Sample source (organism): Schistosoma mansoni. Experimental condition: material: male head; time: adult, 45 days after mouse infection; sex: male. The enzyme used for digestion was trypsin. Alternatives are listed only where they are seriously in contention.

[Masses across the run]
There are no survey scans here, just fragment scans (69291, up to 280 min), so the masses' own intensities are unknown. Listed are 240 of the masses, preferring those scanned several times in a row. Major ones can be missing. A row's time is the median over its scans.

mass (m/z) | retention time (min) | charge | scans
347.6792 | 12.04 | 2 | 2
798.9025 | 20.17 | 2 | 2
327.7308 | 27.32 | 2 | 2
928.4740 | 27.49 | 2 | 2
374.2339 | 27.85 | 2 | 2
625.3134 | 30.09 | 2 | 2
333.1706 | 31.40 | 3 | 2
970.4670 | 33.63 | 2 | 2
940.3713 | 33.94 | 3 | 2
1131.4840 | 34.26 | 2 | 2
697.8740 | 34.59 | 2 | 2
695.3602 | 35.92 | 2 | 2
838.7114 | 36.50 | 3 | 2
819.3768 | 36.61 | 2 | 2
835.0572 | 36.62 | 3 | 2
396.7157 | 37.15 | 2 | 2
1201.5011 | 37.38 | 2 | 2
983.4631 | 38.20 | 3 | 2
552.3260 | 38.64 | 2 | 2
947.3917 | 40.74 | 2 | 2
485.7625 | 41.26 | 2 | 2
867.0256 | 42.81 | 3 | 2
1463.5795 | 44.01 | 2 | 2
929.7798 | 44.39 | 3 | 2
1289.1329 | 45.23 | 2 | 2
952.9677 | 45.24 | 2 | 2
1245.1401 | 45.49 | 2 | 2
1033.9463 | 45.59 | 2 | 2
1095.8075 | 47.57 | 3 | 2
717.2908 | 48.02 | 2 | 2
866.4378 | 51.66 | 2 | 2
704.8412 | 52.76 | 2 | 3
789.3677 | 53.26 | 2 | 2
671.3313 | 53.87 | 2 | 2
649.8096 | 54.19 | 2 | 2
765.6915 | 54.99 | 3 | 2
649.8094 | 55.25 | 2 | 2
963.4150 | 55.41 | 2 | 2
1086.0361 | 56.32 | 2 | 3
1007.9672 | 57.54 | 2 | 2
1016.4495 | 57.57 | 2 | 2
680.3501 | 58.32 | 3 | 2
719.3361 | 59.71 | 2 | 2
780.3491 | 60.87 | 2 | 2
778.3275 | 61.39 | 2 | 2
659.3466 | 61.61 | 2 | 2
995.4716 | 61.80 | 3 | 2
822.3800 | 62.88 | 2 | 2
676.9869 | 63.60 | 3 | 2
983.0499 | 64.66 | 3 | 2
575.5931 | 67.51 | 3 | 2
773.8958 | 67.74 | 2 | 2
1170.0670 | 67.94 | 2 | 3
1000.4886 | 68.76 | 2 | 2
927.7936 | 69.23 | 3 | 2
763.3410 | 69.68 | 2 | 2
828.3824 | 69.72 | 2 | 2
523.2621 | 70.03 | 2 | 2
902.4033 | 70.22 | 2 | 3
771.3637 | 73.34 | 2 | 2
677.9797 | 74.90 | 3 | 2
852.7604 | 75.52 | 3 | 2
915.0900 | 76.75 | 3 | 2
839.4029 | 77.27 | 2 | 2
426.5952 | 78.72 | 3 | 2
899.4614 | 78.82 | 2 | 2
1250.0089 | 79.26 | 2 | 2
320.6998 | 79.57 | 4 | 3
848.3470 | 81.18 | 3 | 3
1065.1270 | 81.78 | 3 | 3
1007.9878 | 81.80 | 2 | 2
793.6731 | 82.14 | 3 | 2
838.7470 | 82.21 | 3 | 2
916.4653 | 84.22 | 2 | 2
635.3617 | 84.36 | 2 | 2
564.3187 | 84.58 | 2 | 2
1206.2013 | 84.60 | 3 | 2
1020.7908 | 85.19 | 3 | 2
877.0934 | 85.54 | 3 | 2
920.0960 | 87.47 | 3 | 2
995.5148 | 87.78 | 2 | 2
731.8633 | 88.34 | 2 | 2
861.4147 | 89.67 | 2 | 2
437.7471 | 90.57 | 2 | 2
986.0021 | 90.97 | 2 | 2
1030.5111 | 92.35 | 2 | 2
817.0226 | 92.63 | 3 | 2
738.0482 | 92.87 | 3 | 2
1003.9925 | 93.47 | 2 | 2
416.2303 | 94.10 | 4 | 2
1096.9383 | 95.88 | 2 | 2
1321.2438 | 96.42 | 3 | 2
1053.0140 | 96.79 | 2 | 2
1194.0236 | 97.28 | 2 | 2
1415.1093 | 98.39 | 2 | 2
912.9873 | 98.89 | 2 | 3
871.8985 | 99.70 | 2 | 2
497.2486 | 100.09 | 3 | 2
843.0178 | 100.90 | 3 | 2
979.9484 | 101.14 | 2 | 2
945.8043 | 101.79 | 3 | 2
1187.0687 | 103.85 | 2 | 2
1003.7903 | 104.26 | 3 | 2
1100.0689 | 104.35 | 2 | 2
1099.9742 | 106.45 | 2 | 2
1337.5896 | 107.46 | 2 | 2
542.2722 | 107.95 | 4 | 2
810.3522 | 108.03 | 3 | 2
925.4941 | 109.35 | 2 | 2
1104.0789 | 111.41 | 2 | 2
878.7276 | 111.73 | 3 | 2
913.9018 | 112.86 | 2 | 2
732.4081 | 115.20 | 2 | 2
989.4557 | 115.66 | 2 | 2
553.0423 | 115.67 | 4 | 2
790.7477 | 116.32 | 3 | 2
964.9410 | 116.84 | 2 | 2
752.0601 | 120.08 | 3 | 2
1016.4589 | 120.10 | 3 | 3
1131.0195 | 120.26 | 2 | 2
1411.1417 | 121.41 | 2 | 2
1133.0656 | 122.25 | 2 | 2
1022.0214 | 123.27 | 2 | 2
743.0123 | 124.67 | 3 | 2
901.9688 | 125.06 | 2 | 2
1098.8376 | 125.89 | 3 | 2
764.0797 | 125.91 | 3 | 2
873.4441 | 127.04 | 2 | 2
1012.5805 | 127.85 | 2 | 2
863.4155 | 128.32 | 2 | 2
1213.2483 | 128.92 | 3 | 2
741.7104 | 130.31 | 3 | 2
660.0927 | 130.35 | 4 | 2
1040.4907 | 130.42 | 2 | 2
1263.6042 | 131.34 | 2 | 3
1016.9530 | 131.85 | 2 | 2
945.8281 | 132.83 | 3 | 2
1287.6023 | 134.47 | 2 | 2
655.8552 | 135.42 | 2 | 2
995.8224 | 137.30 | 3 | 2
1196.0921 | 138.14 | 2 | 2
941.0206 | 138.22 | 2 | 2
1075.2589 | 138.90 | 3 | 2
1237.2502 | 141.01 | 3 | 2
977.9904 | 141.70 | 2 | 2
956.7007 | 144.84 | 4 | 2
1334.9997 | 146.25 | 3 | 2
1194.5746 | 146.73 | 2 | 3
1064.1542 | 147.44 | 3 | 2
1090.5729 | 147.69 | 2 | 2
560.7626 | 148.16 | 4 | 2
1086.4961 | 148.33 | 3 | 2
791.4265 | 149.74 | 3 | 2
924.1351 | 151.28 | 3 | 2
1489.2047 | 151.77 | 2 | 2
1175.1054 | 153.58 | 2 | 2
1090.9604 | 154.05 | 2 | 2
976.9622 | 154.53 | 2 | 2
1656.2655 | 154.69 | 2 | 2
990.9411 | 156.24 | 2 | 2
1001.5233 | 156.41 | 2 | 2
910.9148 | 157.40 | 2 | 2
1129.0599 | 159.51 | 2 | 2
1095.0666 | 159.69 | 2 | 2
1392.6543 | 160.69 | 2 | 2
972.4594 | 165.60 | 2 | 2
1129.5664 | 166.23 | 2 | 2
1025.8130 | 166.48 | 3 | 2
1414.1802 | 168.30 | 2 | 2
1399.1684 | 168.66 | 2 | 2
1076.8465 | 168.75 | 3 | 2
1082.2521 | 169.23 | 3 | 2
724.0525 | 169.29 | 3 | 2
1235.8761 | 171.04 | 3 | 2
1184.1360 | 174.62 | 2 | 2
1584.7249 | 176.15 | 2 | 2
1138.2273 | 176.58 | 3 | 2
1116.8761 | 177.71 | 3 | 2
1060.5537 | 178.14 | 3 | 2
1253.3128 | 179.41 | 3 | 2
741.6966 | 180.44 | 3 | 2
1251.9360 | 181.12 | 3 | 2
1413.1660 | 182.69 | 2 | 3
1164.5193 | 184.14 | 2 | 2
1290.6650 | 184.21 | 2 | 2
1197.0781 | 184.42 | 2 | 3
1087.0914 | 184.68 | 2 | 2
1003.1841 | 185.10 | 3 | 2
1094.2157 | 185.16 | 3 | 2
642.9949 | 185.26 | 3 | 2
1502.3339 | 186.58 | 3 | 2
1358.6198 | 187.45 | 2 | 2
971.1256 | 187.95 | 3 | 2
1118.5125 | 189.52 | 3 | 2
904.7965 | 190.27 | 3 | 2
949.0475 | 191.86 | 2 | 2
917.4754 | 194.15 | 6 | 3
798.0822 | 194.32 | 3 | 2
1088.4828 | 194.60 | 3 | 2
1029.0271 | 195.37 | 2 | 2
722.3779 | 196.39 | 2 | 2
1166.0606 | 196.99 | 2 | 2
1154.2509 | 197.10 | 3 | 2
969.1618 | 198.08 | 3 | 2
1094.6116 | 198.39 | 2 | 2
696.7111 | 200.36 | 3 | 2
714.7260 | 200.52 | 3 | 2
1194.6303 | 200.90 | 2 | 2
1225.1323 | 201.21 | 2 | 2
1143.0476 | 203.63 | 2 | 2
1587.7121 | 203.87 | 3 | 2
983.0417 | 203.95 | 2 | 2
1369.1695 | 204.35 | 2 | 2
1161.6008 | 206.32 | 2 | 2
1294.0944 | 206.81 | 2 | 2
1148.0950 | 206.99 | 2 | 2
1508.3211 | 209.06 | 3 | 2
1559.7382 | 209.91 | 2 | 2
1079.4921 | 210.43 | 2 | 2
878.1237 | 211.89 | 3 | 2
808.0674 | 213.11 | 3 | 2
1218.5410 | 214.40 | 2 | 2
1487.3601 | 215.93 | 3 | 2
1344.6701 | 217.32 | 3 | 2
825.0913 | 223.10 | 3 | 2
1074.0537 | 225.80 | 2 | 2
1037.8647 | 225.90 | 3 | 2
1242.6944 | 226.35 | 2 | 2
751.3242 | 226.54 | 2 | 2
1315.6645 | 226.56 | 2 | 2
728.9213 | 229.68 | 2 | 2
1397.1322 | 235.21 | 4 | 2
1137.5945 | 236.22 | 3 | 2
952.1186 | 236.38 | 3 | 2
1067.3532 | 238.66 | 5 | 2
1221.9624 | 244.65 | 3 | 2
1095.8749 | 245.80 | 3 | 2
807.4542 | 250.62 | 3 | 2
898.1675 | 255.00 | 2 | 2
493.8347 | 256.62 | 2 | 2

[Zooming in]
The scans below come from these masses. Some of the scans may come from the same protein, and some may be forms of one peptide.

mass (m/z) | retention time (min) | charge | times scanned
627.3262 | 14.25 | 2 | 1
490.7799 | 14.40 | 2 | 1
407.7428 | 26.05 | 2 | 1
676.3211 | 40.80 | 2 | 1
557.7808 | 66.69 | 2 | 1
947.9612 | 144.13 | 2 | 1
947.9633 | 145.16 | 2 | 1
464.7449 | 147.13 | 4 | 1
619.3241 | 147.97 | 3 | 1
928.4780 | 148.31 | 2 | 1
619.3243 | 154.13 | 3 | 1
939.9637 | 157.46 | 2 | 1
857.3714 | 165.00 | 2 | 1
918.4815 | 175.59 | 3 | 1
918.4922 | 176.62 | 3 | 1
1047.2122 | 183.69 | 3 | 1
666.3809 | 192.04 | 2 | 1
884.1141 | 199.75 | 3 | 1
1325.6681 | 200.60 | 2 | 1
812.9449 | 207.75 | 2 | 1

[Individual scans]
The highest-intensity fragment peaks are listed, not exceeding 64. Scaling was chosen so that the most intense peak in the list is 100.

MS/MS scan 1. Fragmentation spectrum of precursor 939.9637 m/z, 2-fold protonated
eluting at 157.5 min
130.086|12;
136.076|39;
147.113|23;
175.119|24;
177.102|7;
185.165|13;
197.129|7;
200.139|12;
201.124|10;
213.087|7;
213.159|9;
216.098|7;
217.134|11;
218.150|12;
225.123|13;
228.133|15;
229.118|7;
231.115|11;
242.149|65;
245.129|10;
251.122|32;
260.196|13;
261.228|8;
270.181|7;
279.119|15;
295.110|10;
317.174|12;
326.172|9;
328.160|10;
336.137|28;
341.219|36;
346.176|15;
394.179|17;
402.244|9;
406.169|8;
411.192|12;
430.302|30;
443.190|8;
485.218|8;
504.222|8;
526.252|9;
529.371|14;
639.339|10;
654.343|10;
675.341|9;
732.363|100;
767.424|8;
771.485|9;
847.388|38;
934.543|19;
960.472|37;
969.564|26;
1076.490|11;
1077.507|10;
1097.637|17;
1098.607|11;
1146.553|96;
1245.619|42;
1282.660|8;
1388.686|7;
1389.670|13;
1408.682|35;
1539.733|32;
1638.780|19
Peptide call: MFGFNNAYYNQVGLLK
Posterior probability: 0.99
Close rivals: n/a
Fragment ions: 130.086 -> y1-NH3, 136.076 -> Imm-Y, 147.113 -> y1, 251.122 -> a2, 260.196 -> y2, 270.181 -> internal-VGL, 279.119 -> b2, 336.137 -> b3, 406.169 -> internal-YNQ, 430.302 -> y4, 529.371 -> y5, 934.543 -> y8

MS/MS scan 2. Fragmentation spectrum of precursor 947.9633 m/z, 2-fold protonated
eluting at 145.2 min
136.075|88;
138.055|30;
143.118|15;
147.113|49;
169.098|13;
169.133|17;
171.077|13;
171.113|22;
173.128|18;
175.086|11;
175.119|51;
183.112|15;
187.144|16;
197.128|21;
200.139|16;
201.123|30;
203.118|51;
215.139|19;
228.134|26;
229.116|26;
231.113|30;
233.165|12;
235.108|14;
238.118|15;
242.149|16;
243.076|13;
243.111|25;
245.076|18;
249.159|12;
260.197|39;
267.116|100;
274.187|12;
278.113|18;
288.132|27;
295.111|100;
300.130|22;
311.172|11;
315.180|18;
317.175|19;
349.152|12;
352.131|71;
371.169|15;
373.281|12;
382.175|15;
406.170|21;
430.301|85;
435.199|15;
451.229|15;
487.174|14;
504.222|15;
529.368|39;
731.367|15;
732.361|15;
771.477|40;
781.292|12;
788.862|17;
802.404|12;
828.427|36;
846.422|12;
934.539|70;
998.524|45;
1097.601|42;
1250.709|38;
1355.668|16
Against scan 1, the neutral mass is about 16.00 Da heavier. Recurring here: scan 1's y1, y2, y4, y5 and y8. Moved by the same mass: that scan's b2 to 295.111, b3 to 352.131.
Peptide call: M[Oxidation]FGFNNAYYNQVGLLK
Posterior probability: 0.99
Close rivals: n/a
Fragment ions: 136.075 -> Imm-Y, 143.118 -> internal-GL-CO, 147.113 -> y1, 171.113 -> internal-GL, 200.139 -> internal-QV-CO, 228.134 -> internal-QV, 231.113 -> b2-CH4SO, 235.108 -> internal-AY, 243.111 -> internal-NQ, 260.197 -> y2, 267.116 -> a2, 278.113 -> internal-YN, 288.132 -> b3-CH4SO, 295.111 -> b2, 300.130 -> internal-NNA, 349.152 -> internal-NAY, 352.131 -> b3, 373.281 -> y3, 406.170 -> internal-YNQ, 430.301 -> y4, 529.368 -> y5, 771.477 -> y7, 781.292 -> b7-NH3, 934.539 -> y8, 1097.601 -> y9

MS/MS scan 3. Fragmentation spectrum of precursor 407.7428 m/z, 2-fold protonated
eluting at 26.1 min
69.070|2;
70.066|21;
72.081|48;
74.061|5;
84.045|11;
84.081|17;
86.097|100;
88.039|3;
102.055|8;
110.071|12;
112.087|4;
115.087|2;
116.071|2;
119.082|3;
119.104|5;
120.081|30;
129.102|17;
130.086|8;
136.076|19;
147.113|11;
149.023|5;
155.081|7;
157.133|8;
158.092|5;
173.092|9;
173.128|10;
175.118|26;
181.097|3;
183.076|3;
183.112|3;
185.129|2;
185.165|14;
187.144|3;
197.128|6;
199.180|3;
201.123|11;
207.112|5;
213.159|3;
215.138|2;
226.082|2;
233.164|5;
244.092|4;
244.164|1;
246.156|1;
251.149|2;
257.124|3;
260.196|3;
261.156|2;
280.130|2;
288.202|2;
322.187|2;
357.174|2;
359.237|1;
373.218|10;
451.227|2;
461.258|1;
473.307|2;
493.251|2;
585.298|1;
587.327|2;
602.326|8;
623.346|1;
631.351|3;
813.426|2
Peptide call: VINELAR
Posterior probability: 0.85
Close rivals: something else (prob. 0.15)
Fragment ions: 72.081 -> Imm-V, 84.045 -> Imm-E-H2O, 86.097 -> Imm-L/I, 102.055 -> Imm-E, 112.087 -> Imm-R-NH3, 157.133 -> internal-LA-CO, 158.092 -> y1-NH3, 175.118 -> y1, 185.129 -> internal-LA, 185.165 -> a2, 213.159 -> b2, 226.082 -> internal-NE-H2O, 244.092 -> internal-NE, 246.156 -> y2, 357.174 -> internal-INE, 359.237 -> y3, 585.298 -> y5-NH3, 602.326 -> y5, 623.346 -> b6-NH3

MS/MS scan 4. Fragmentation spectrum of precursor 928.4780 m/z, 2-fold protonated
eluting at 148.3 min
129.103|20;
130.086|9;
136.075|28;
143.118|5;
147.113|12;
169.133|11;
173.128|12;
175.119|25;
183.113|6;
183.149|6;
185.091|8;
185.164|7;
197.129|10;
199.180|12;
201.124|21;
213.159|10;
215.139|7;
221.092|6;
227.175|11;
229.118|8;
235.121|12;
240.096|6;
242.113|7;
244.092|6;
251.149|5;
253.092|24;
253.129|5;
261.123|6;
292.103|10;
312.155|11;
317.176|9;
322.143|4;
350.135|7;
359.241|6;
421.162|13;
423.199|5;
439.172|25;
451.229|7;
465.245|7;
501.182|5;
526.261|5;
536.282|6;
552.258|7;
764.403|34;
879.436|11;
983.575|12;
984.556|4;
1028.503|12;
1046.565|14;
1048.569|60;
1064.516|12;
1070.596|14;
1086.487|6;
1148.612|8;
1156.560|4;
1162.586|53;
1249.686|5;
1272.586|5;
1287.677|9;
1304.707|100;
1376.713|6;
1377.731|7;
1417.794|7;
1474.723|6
Peptide call: HDWLPHSPVWLEALR
Posterior probability: 0.90
Close rivals: n/a
Fragment ions: 175.119 -> y1, 253.092 -> b2, 359.241 -> y3, 421.162 -> b3-H2O, 439.172 -> b3, 526.261 -> b9-H2O²⁺, 552.258 -> b4, 983.575 -> y8, 1070.596 -> y9, 1287.677 -> y11-NH3, 1304.707 -> y11, 1417.794 -> y12

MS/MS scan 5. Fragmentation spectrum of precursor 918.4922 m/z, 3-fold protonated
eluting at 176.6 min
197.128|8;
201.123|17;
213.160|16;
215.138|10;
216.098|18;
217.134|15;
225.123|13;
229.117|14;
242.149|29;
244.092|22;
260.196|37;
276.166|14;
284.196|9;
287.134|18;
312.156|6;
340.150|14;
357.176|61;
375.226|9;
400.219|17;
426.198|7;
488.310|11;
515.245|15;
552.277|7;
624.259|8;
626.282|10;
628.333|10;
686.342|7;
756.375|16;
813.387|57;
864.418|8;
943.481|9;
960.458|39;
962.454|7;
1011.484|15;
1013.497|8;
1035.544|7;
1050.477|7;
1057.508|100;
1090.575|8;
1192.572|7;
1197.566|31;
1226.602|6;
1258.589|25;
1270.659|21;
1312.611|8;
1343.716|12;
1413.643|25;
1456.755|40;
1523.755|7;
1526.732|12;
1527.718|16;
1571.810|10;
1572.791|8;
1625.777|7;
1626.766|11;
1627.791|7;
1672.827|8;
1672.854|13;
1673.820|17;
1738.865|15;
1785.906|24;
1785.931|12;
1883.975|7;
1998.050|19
Peptide call: LQDLSQALVLTDWGGDRNPSVLDIK
Posterior probability: 0.90
Close rivals: n/a
Fragment ions: 225.123 -> b2-NH3, 242.149 -> b2, 260.196 -> y2, 284.196 -> internal-ALV, 287.134 -> internal-SQA, 340.150 -> b3-NH3, 357.176 -> b3, 375.226 -> y3, 400.219 -> internal-LSQA, 488.310 -> y4, 756.375 -> b7, 1090.575 -> y20-NH3²⁺, 1270.659 -> y12, 1456.755 -> y13, 1523.755 -> b14-NH3, 1571.810 -> y14, 1672.827 -> y15, 1785.906 -> y16, 1998.050 -> y18

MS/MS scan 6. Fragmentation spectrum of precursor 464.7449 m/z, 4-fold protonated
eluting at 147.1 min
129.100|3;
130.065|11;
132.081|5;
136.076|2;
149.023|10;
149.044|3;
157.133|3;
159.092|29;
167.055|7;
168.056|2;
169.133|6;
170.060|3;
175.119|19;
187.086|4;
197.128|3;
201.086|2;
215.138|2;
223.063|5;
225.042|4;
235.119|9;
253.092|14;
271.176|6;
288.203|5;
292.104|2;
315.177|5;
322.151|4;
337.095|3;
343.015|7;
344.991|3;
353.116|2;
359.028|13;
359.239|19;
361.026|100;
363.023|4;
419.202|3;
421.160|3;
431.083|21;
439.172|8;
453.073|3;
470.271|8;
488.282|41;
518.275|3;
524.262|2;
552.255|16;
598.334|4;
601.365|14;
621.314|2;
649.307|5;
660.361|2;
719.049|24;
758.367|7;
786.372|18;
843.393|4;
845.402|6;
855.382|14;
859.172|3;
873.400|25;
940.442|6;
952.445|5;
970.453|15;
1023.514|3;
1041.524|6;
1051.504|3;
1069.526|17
The same neutral mass as scan 4, at another charge. Shared peaks include that scan's b2, b3, b4, y1 and y3.
Peptide call: HDWLPHSPVWLEALR
Posterior probability: 0.99
Close rivals: n/a
Fragment ions: 159.092 -> Imm-W, 169.133 -> internal-PV-CO, 175.119 -> y1, 197.128 -> internal-PV, 201.086 -> internal-EA, 235.119 -> internal-PH, 253.092 -> b2, 271.176 -> y2-NH3, 288.203 -> y2, 322.151 -> internal-PHS, 359.239 -> y3, 419.202 -> b10³⁺, 421.160 -> b3-H2O, 439.172 -> b3, 470.271 -> y4-H2O, 488.282 -> y4, 518.275 -> internal-PHSPV, 524.262 -> a4, 552.255 -> b4, 601.365 -> y5, 621.314 -> a5, 649.307 -> b5, 758.367 -> a6, 786.372 -> b6, 845.402 -> a7, 855.382 -> b7-H2O, 873.400 -> b7, 952.445 -> b8-H2O, 970.453 -> b8, 1041.524 -> a9, 1051.504 -> b9-H2O, 1069.526 -> b9

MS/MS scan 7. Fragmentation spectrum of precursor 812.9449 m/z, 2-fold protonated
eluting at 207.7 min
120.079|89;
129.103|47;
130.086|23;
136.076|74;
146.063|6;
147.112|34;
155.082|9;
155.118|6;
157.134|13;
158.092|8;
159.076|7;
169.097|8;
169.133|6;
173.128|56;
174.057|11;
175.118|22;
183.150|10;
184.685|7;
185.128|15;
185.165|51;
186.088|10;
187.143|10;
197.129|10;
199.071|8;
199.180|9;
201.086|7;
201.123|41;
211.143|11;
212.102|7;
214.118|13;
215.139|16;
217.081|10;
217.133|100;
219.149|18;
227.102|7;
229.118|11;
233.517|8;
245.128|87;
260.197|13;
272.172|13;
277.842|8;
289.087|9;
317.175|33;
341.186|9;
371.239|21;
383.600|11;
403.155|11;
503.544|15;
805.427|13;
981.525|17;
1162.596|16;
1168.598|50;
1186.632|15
Peptide call: no confident match

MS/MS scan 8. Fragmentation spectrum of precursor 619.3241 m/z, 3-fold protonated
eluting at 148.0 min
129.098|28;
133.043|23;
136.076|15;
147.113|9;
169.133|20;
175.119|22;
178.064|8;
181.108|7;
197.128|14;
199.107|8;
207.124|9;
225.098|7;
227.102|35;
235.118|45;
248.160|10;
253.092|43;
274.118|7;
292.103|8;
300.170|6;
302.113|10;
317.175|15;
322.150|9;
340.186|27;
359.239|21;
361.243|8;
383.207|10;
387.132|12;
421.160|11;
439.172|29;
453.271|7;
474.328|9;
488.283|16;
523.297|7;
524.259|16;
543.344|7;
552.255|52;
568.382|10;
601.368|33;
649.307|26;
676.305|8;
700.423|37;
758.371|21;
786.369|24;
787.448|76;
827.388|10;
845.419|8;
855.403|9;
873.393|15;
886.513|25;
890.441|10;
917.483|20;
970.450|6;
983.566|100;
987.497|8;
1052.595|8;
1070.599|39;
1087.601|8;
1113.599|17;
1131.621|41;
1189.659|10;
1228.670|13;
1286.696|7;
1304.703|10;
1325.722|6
The same neutral mass as scan 6, in a different charge state. Shared peaks include that scan's b5, b6, b7, b8, y1, y3, y4 and y5.
Peptide call: HDWLPHSPVWLEALR
Posterior probability: 0.99
Close rivals: n/a
Fragment ions: 169.133 -> internal-PV-CO, 175.119 -> y1, 197.128 -> internal-PV, 207.124 -> internal-PH-CO, 225.098 -> a2, 235.118 -> internal-PH, 253.092 -> b2, 274.118 -> internal-DW-CO, 300.170 -> internal-WL, 302.113 -> internal-DW, 322.150 -> internal-PHS, 359.239 -> y3, 383.207 -> internal-PVW, 421.160 -> b3-H2O, 439.172 -> b3, 488.283 -> y4, 524.259 -> a4, 552.255 -> b4, 601.368 -> y5, 649.307 -> b5, 758.371 -> a6, 786.369 -> b6, 787.448 -> y6, 873.393 -> b7, 886.513 -> y7, 970.450 -> b8, 983.566 -> y8, 1052.595 -> y9-H2O, 1070.599 -> y9, 1286.696 -> y11-H2O, 1304.703 -> y11
Likely interfering peptide: IKYDFLHITPPMC[Carbamidomethyl]C[Carbamidomethyl]PEILTK (4+, m/z 619.82): 147.113 -> y1, 248.160 -> y2, 361.243 -> y3, 474.328 -> y4, 700.423 -> y6, 917.483 -> b7, 1131.621 -> b9, 1228.670 -> b10, 1325.722 -> b11

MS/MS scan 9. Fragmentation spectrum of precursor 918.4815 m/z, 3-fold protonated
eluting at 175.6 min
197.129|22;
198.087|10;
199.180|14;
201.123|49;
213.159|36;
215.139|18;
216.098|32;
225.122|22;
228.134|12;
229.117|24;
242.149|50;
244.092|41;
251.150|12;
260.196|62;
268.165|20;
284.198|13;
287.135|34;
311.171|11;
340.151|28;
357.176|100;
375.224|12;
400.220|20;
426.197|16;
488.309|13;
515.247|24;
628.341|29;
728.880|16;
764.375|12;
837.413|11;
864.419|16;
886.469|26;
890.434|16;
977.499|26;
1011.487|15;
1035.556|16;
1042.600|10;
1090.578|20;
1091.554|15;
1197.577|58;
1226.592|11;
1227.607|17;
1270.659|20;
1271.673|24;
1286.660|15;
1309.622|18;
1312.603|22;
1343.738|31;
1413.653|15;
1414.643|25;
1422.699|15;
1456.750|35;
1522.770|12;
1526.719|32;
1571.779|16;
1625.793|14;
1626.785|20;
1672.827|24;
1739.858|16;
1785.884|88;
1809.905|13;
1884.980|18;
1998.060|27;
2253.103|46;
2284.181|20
The same precursor as scan 5. The peaks in common include scan 5's b3, y2, y3, y4, y13, y14, y15 and y18.
Peptide call: LQDLSQALVLTDWGGDRNPSVLDIK
Posterior probability: 0.90
Close rivals: n/a
Fragment ions: 225.122 -> b2-NH3, 242.149 -> b2, 260.196 -> y2, 284.198 -> internal-ALV, 287.135 -> internal-SQA, 340.151 -> b3-NH3, 357.176 -> b3, 375.224 -> y3, 400.220 -> internal-LSQA, 488.309 -> y4, 728.880 -> y13²⁺, 1090.578 -> y20-NH3²⁺, 1456.750 -> y13, 1571.779 -> y14, 1672.827 -> y15, 1884.980 -> y17, 1998.060 -> y18, 2284.181 -> y21

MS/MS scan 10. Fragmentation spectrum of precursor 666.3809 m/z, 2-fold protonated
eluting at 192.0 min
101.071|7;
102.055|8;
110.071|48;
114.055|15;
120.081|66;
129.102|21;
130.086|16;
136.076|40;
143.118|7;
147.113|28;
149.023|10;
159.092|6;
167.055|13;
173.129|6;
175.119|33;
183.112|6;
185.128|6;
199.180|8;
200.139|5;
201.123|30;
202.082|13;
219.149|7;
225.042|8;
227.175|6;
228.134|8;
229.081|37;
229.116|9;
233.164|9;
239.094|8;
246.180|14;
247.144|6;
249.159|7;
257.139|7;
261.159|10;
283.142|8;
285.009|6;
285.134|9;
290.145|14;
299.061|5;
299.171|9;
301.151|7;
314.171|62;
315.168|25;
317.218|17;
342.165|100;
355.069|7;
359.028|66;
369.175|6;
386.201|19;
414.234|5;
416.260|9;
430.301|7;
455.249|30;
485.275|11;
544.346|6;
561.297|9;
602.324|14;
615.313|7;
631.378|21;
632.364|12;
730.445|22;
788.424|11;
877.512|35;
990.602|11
Peptide call: [Acetyl]-ADILFVSNLAVK
Posterior probability: 0.99
Close rivals: n/a
Fragment ions: 114.055 -> b1, 120.081 -> Imm-F, 129.102 -> y1-H2O, 130.086 -> y1-NH3, 147.113 -> y1, 185.128 -> internal-LA, 199.180 -> internal-IL-CO, 200.139 -> internal-NL-CO, 201.123 -> internal-DI-CO, 202.082 -> internal-SN, 219.149 -> internal-FV-CO, 227.175 -> internal-IL, 228.134 -> internal-NL, 229.081 -> b2, 229.116 -> internal-DI, 233.164 -> internal-LF-CO, 246.180 -> y2, 247.144 -> internal-FV, 261.159 -> internal-LF, 283.142 -> internal-VSN-H2O, 299.171 -> internal-NLA, 301.151 -> internal-VSN, 314.171 -> a3, 315.168 -> internal-SNL, 317.218 -> y3, 342.165 -> b3, 386.201 -> internal-SNLA, 414.234 -> internal-VSNL, 430.301 -> y4, 455.249 -> b4, 544.346 -> y5, 602.324 -> b5, 631.378 -> y6, 730.445 -> y7, 788.424 -> b7, 877.512 -> y8, 990.602 -> y9

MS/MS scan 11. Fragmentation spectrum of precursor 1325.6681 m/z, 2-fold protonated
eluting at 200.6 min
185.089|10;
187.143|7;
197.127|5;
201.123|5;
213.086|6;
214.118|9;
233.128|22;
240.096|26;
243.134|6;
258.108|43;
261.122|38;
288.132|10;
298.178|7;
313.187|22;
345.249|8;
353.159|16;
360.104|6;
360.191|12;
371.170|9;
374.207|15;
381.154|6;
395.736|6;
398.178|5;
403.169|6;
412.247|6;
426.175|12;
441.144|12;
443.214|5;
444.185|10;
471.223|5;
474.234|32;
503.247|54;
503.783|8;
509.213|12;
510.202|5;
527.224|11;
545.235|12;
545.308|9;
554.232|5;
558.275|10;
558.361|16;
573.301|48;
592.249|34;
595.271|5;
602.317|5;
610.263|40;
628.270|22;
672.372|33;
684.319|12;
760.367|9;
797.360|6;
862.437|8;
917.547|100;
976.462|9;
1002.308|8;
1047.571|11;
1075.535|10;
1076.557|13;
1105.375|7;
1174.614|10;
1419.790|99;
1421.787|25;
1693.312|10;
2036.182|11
Peptide call: EQWTTIEDDIPYLEPYVNVVVK
Posterior probability: 0.90
Close rivals: n/a
Fragment ions: 240.096 -> b2-H2O, 258.108 -> b2, 313.187 -> internal-VNV, 345.249 -> y3, 360.104 -> internal-EDD, 360.191 -> internal-PYV, 374.207 -> internal-IPY, 426.175 -> b3-H2O, 444.185 -> b3, 474.234 -> internal-PYVN, 503.247 -> internal-PYLE, 527.224 -> b4-H2O, 545.235 -> b4, 558.361 -> y5, 573.301 -> internal-PYVNV, 628.270 -> b5-H2O, 672.372 -> internal-PYVNVV, 917.547 -> y8, 1419.790 -> y12

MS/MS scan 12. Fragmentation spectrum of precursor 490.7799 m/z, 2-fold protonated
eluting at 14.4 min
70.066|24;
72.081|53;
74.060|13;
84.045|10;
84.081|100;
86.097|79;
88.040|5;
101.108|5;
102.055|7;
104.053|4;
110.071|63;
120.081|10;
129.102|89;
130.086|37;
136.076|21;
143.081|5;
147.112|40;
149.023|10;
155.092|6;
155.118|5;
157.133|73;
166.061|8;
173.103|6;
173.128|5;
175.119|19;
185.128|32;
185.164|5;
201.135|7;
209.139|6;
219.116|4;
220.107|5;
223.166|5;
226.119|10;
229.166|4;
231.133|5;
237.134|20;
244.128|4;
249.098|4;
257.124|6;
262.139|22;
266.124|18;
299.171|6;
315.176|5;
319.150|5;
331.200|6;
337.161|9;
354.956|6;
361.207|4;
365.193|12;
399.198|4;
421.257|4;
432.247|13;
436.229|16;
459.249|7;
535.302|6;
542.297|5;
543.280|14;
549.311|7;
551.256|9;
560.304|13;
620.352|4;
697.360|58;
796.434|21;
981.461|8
Peptide call: AIVHQAVDK
Posterior probability: 0.99
Close rivals: n/a
Fragment ions: 72.081 -> Imm-V, 84.045 -> Imm-Q-NH3, 84.081 -> Imm-K-NH3, 86.097 -> Imm-L/I, 88.040 -> Imm-D, 101.108 -> Imm-K, 110.071 -> Imm-H, 129.102 -> y1-H2O, 130.086 -> y1-NH3, 147.112 -> y1, 157.133 -> a2, 185.128 -> b2, 209.139 -> internal-VH-CO, 237.134 -> internal-VH, 244.128 -> y2-H2O, 262.139 -> y2, 266.124 -> internal-HQ, 299.171 -> internal-QAV, 337.161 -> internal-HQA, 361.207 -> y3, 365.193 -> internal-VHQ, 421.257 -> b4, 432.247 -> y4, 436.229 -> internal-VHQA, 542.297 -> y5-H2O, 543.280 -> y5-NH3, 549.311 -> b5, 560.304 -> y5, 620.352 -> b6, 697.360 -> y6, 796.434 -> y7

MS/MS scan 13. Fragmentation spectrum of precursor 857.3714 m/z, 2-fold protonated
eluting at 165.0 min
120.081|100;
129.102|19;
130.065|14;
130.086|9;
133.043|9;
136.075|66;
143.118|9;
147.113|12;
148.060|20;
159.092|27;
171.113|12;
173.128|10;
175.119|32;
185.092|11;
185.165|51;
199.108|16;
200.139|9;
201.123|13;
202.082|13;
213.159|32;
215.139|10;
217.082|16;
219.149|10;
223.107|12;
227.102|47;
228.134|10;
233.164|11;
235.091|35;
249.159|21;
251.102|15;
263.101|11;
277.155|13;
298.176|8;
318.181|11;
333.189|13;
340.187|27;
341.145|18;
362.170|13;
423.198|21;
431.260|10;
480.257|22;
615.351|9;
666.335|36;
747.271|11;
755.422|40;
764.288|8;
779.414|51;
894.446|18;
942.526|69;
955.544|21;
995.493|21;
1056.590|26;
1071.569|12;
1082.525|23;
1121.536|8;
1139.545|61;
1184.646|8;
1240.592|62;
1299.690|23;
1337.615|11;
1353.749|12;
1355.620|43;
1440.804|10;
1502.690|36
Peptide call: SNWDNFVNPEIYSE
Posterior probability: 0.90
Close rivals: n/a
Fragment ions: 120.081 -> Imm-F, 136.075 -> Imm-Y, 148.060 -> y1, 159.092 -> Imm-W, 202.082 -> b2, 217.082 -> y2-H2O, 235.091 -> y2, 340.187 -> internal-PEI, 341.145 -> internal-NPE, 747.271 -> b6-NH3, 764.288 -> b6

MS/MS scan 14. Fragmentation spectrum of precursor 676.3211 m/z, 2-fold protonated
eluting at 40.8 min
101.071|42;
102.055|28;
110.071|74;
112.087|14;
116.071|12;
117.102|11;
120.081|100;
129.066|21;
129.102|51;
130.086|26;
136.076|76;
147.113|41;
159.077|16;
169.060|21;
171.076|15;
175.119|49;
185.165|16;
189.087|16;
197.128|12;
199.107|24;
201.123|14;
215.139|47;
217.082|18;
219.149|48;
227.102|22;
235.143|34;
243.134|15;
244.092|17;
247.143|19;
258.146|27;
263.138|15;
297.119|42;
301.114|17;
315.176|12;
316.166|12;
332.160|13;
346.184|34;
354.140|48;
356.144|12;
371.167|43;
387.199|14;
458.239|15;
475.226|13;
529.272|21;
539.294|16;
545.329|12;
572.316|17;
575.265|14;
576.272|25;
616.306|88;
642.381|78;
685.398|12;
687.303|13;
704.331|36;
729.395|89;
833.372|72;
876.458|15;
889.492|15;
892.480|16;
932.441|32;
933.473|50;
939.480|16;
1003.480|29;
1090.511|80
Peptide call: TDNEYSPPTTVK
Posterior probability: 0.90
Close rivals: n/a
Fragment ions: 102.055 -> Imm-E, 129.102 -> y1-H2O, 130.086 -> y1-NH3, 136.076 -> Imm-Y, 147.113 -> y1, 189.087 -> a2, 217.082 -> b2, 545.329 -> y5, 642.381 -> y6, 892.480 -> y8

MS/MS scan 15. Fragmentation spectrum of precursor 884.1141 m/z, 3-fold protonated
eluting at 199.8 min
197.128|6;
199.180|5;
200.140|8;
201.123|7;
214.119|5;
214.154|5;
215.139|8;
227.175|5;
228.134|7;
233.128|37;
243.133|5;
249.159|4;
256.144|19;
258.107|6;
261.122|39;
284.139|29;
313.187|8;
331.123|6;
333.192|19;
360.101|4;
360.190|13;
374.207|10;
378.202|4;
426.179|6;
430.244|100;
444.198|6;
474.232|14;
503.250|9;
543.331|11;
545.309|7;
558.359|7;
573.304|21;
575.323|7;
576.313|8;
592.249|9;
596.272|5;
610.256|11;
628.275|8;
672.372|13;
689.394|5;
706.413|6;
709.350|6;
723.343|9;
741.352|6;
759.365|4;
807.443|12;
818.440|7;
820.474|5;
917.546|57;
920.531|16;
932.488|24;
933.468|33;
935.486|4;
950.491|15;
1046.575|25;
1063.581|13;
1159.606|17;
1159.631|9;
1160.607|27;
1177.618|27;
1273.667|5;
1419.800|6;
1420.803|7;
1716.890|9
Same neutral mass as scan 11, at another charge. Recurring here: that scan's b2, y5, y8 and y12.
Peptide call: EQWTTIEDDIPYLEPYVNVVVK
Posterior probability: 0.90
Close rivals: n/a
Fragment ions: 258.107 -> b2, 426.179 -> b3-H2O, 558.359 -> y5, 628.275 -> b5-H2O, 741.352 -> b6-H2O, 759.365 -> b6, 917.546 -> y8, 1046.575 -> y9, 1419.800 -> y12, 1420.803 -> y12+i

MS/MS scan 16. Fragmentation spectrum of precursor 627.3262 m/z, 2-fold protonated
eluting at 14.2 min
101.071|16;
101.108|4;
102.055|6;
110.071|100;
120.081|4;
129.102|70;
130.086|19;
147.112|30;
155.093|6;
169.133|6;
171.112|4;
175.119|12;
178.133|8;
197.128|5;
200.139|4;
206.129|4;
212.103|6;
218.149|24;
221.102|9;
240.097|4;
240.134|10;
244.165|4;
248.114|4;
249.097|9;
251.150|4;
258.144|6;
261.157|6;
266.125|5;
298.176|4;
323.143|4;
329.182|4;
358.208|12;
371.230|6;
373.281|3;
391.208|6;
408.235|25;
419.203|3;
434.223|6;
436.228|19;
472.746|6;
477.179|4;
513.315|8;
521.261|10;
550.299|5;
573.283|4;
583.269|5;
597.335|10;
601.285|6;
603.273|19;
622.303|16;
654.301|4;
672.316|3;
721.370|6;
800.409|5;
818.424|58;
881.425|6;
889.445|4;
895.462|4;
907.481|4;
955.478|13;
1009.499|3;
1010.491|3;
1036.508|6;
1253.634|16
Peptide call: LGQHPVTSSEAK
Posterior probability: 0.99
Close rivals: n/a
Fragment ions: 101.071 -> Imm-Q, 101.108 -> Imm-K, 102.055 -> Imm-E, 110.071 -> Imm-H, 129.102 -> y1-H2O, 130.086 -> y1-NH3, 147.112 -> y1, 169.133 -> internal-PV-CO, 171.112 -> b2, 197.128 -> internal-PV, 200.139 -> y2-H2O, 218.149 -> y2, 266.125 -> internal-QH, 298.176 -> internal-PVT, 323.143 -> internal-GQH, 329.182 -> y3-H2O, 408.235 -> a4, 419.203 -> b4-NH3, 434.223 -> y4, 436.228 -> b4, 521.261 -> y5, 601.285 -> internal-PVTSSE, 622.303 -> y6, 721.370 -> y7, 800.409 -> y8-H2O, 818.424 -> y8, 889.445 -> b9-H2O, 955.478 -> y9, 1036.508 -> b10

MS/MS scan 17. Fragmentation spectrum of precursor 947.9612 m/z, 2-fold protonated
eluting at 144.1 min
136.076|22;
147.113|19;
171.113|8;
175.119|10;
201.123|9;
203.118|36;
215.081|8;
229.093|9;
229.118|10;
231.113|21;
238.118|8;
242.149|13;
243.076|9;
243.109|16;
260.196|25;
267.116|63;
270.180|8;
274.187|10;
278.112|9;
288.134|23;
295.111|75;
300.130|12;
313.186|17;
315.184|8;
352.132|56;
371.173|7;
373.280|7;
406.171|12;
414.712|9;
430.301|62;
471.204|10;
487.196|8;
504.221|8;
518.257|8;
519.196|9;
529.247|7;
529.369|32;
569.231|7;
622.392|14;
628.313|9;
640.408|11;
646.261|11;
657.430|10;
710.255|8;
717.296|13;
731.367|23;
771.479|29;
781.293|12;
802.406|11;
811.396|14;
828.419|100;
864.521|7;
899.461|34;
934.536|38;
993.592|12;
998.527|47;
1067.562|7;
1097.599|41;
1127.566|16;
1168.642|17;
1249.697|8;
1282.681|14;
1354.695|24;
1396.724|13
The same precursor as scan 2. The peaks in common include scan 2's y1, y2, y3, y4, y5, y7, y8 and y9.
Peptide call: M[Oxidation]FGFNNAYYNQVGLLK
Posterior probability: 0.99
Close rivals: n/a
Fragment ions: 136.076 -> Imm-Y, 147.113 -> y1, 171.113 -> internal-GL, 229.093 -> internal-NN, 231.113 -> b2-CH4SO, 243.109 -> internal-NQ, 260.196 -> y2, 267.116 -> a2, 270.180 -> internal-VGL, 278.112 -> internal-YN, 288.134 -> b3-CH4SO, 295.111 -> b2, 300.130 -> internal-NNA, 352.132 -> b3, 373.280 -> y3, 406.171 -> internal-YNQ, 430.301 -> y4, 529.369 -> y5, 569.231 -> internal-YYNQ, 640.408 -> y6-NH3, 657.430 -> y6, 710.255 -> b6-NH3, 771.479 -> y7, 781.293 -> b7-NH3, 934.536 -> y8, 1097.599 -> y9, 1168.642 -> y10, 1282.681 -> y11, 1396.724 -> y12

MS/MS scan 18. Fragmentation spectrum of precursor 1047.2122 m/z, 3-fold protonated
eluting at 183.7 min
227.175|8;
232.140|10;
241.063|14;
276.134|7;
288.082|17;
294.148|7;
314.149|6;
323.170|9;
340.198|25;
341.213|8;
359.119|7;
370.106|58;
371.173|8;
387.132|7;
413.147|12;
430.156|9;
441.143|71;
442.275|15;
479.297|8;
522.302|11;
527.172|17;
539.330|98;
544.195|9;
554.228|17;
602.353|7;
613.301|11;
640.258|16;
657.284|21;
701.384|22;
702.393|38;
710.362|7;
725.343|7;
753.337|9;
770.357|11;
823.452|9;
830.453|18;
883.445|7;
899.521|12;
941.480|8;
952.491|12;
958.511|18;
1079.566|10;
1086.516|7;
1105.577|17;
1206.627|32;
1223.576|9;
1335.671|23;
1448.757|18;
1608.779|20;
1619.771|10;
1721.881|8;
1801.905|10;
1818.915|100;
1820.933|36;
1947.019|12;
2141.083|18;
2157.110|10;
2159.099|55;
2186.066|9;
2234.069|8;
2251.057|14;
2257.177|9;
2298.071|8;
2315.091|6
Peptide call: unassigned

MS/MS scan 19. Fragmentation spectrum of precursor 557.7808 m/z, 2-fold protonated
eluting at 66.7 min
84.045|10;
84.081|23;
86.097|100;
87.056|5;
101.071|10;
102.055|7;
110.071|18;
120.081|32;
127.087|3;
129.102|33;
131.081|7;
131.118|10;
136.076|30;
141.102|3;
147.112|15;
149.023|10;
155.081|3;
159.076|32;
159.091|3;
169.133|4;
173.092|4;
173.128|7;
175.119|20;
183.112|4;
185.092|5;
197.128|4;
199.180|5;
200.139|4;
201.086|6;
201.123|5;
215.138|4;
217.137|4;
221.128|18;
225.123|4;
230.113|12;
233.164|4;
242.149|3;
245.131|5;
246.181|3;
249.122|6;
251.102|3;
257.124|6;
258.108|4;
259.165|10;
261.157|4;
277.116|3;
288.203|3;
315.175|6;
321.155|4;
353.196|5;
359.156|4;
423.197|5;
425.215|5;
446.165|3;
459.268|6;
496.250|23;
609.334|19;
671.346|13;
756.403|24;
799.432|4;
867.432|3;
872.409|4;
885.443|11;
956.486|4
Peptide call: TGAEFIASYR
Posterior probability: 0.99
Close rivals: n/a
Fragment ions: 84.045 -> Imm-E-H2O, 86.097 -> Imm-L/I, 102.055 -> Imm-E, 120.081 -> Imm-F, 131.081 -> a2, 136.076 -> Imm-Y, 159.076 -> b2, 173.092 -> internal-AE-CO, 175.119 -> y1, 201.086 -> internal-AE, 230.113 -> b3, 233.164 -> internal-FI-CO, 249.122 -> internal-EF-CO, 251.102 -> internal-SY, 258.108 -> internal-GAE, 261.157 -> internal-FI, 277.116 -> internal-EF, 321.155 -> y2-NH3, 359.156 -> b4, 425.215 -> y3, 496.250 -> y4, 609.334 -> y5, 756.403 -> y6, 867.432 -> y7-H2O, 885.443 -> y7, 956.486 -> y8

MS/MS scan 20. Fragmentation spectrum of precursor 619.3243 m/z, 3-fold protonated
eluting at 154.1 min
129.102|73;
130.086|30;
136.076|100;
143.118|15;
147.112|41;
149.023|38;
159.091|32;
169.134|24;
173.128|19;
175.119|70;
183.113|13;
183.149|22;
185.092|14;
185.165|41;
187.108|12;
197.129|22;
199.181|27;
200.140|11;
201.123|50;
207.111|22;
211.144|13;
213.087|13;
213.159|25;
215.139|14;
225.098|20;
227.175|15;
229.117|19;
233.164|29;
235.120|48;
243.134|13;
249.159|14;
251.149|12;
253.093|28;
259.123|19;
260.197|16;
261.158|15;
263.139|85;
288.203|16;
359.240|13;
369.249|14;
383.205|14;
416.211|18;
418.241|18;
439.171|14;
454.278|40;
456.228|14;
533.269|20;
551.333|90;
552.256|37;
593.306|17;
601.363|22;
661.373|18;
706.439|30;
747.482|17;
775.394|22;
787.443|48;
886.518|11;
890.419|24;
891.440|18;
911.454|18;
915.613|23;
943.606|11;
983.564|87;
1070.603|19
The same neutral mass as scan 6, in a different charge state, but 7 min later. Shared peaks include that scan's b2, b3, b4, y1, y2, y3 and y5.
Peptide call: HDWLPHSPVWLEALR
Posterior probability: 0.99
Close rivals: n/a
Fragment ions: 159.091 -> Imm-W, 175.119 -> y1, 225.098 -> a2, 253.093 -> b2, 288.203 -> y2, 359.240 -> y3, 383.205 -> internal-PVW, 439.171 -> b3, 552.256 -> b4, 601.363 -> y5, 787.443 -> y6, 886.518 -> y7, 983.564 -> y8, 1070.603 -> y9

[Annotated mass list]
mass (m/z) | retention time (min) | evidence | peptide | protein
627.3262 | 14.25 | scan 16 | LGQHPVTSSEAK | Putative rho GTPase (A0A3Q0KPD9)
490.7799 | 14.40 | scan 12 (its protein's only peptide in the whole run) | AIVHQAVDK | LGG (Q26536) (rests on one peptide)
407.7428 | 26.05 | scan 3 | VINELAR | Putative rho GTPase (A0A3Q0KPD9)
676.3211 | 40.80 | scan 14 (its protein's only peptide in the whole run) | TDNEYSPPTTVK | Immediate early response 3-interacting protein 1 (A0A146MHN9) (rests on one peptide)
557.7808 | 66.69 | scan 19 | TGAEFIASYR | Cytochrome b-c1 complex subunit 7 (O01374)
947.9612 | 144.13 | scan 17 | M[Oxidation]FGFNNAYYNQVGLLK | Cytochrome b-c1 complex subunit 7 (O01374)
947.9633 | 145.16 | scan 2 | M[Oxidation]FGFNNAYYNQVGLLK | Cytochrome b-c1 complex subunit 7 (O01374)
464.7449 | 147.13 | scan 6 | HDWLPHSPVWLEALR | Cytochrome b-c1 complex subunit 7 (O01374)
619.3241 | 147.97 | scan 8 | HDWLPHSPVWLEALR | Cytochrome b-c1 complex subunit 7 (O01374)
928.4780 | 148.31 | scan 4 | HDWLPHSPVWLEALR | Cytochrome b-c1 complex subunit 7 (O01374)
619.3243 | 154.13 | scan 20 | HDWLPHSPVWLEALR | Cytochrome b-c1 complex subunit 7 (O01374)
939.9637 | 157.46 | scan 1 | MFGFNNAYYNQVGLLK | Cytochrome b-c1 complex subunit 7 (O01374)
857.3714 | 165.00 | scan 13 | SNWDNFVNPEIYSE | Cytochrome b-c1 complex subunit 7 (O01374)
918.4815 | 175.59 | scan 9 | LQDLSQALVLTDWGGDRNPSVLDIK | Inositol-1-monophosphatase (A0A5K4FD47)
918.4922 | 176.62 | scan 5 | LQDLSQALVLTDWGGDRNPSVLDIK | Inositol-1-monophosphatase (A0A5K4FD47)
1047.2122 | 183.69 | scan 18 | not assigned | -
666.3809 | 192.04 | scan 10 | [Acetyl]-ADILFVSNLAVK | Inositol-1-monophosphatase (A0A5K4FD47)
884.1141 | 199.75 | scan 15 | EQWTTIEDDIPYLEPYVNVVVK | Cytochrome b-c1 complex subunit 7 (O01374)
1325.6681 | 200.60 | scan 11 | EQWTTIEDDIPYLEPYVNVVVK | Cytochrome b-c1 complex subunit 7 (O01374)
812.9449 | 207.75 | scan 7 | not assigned | -

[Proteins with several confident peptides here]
- Scans 1, 2, 4, 6, 8, 11, 13, 15, 17, 19 and 20: 5 peptides of Cytochrome b-c1 complex subunit 7 (O01374). These scans cover residues 6-15, 30-60, 90-111 and 117-130 of its 130 residues.
- Scans 3 and 16: 2 peptides of Putative rho GTPase (A0A3Q0KPD9). These scans cover residues 165-183 of its 230 residues.
- Scans 5, 9 and 10: 2 peptides of Inositol-1-monophosphatase (A0A5K4FD47). These scans cover residues 2-13 and 144-168 of its 266 residues.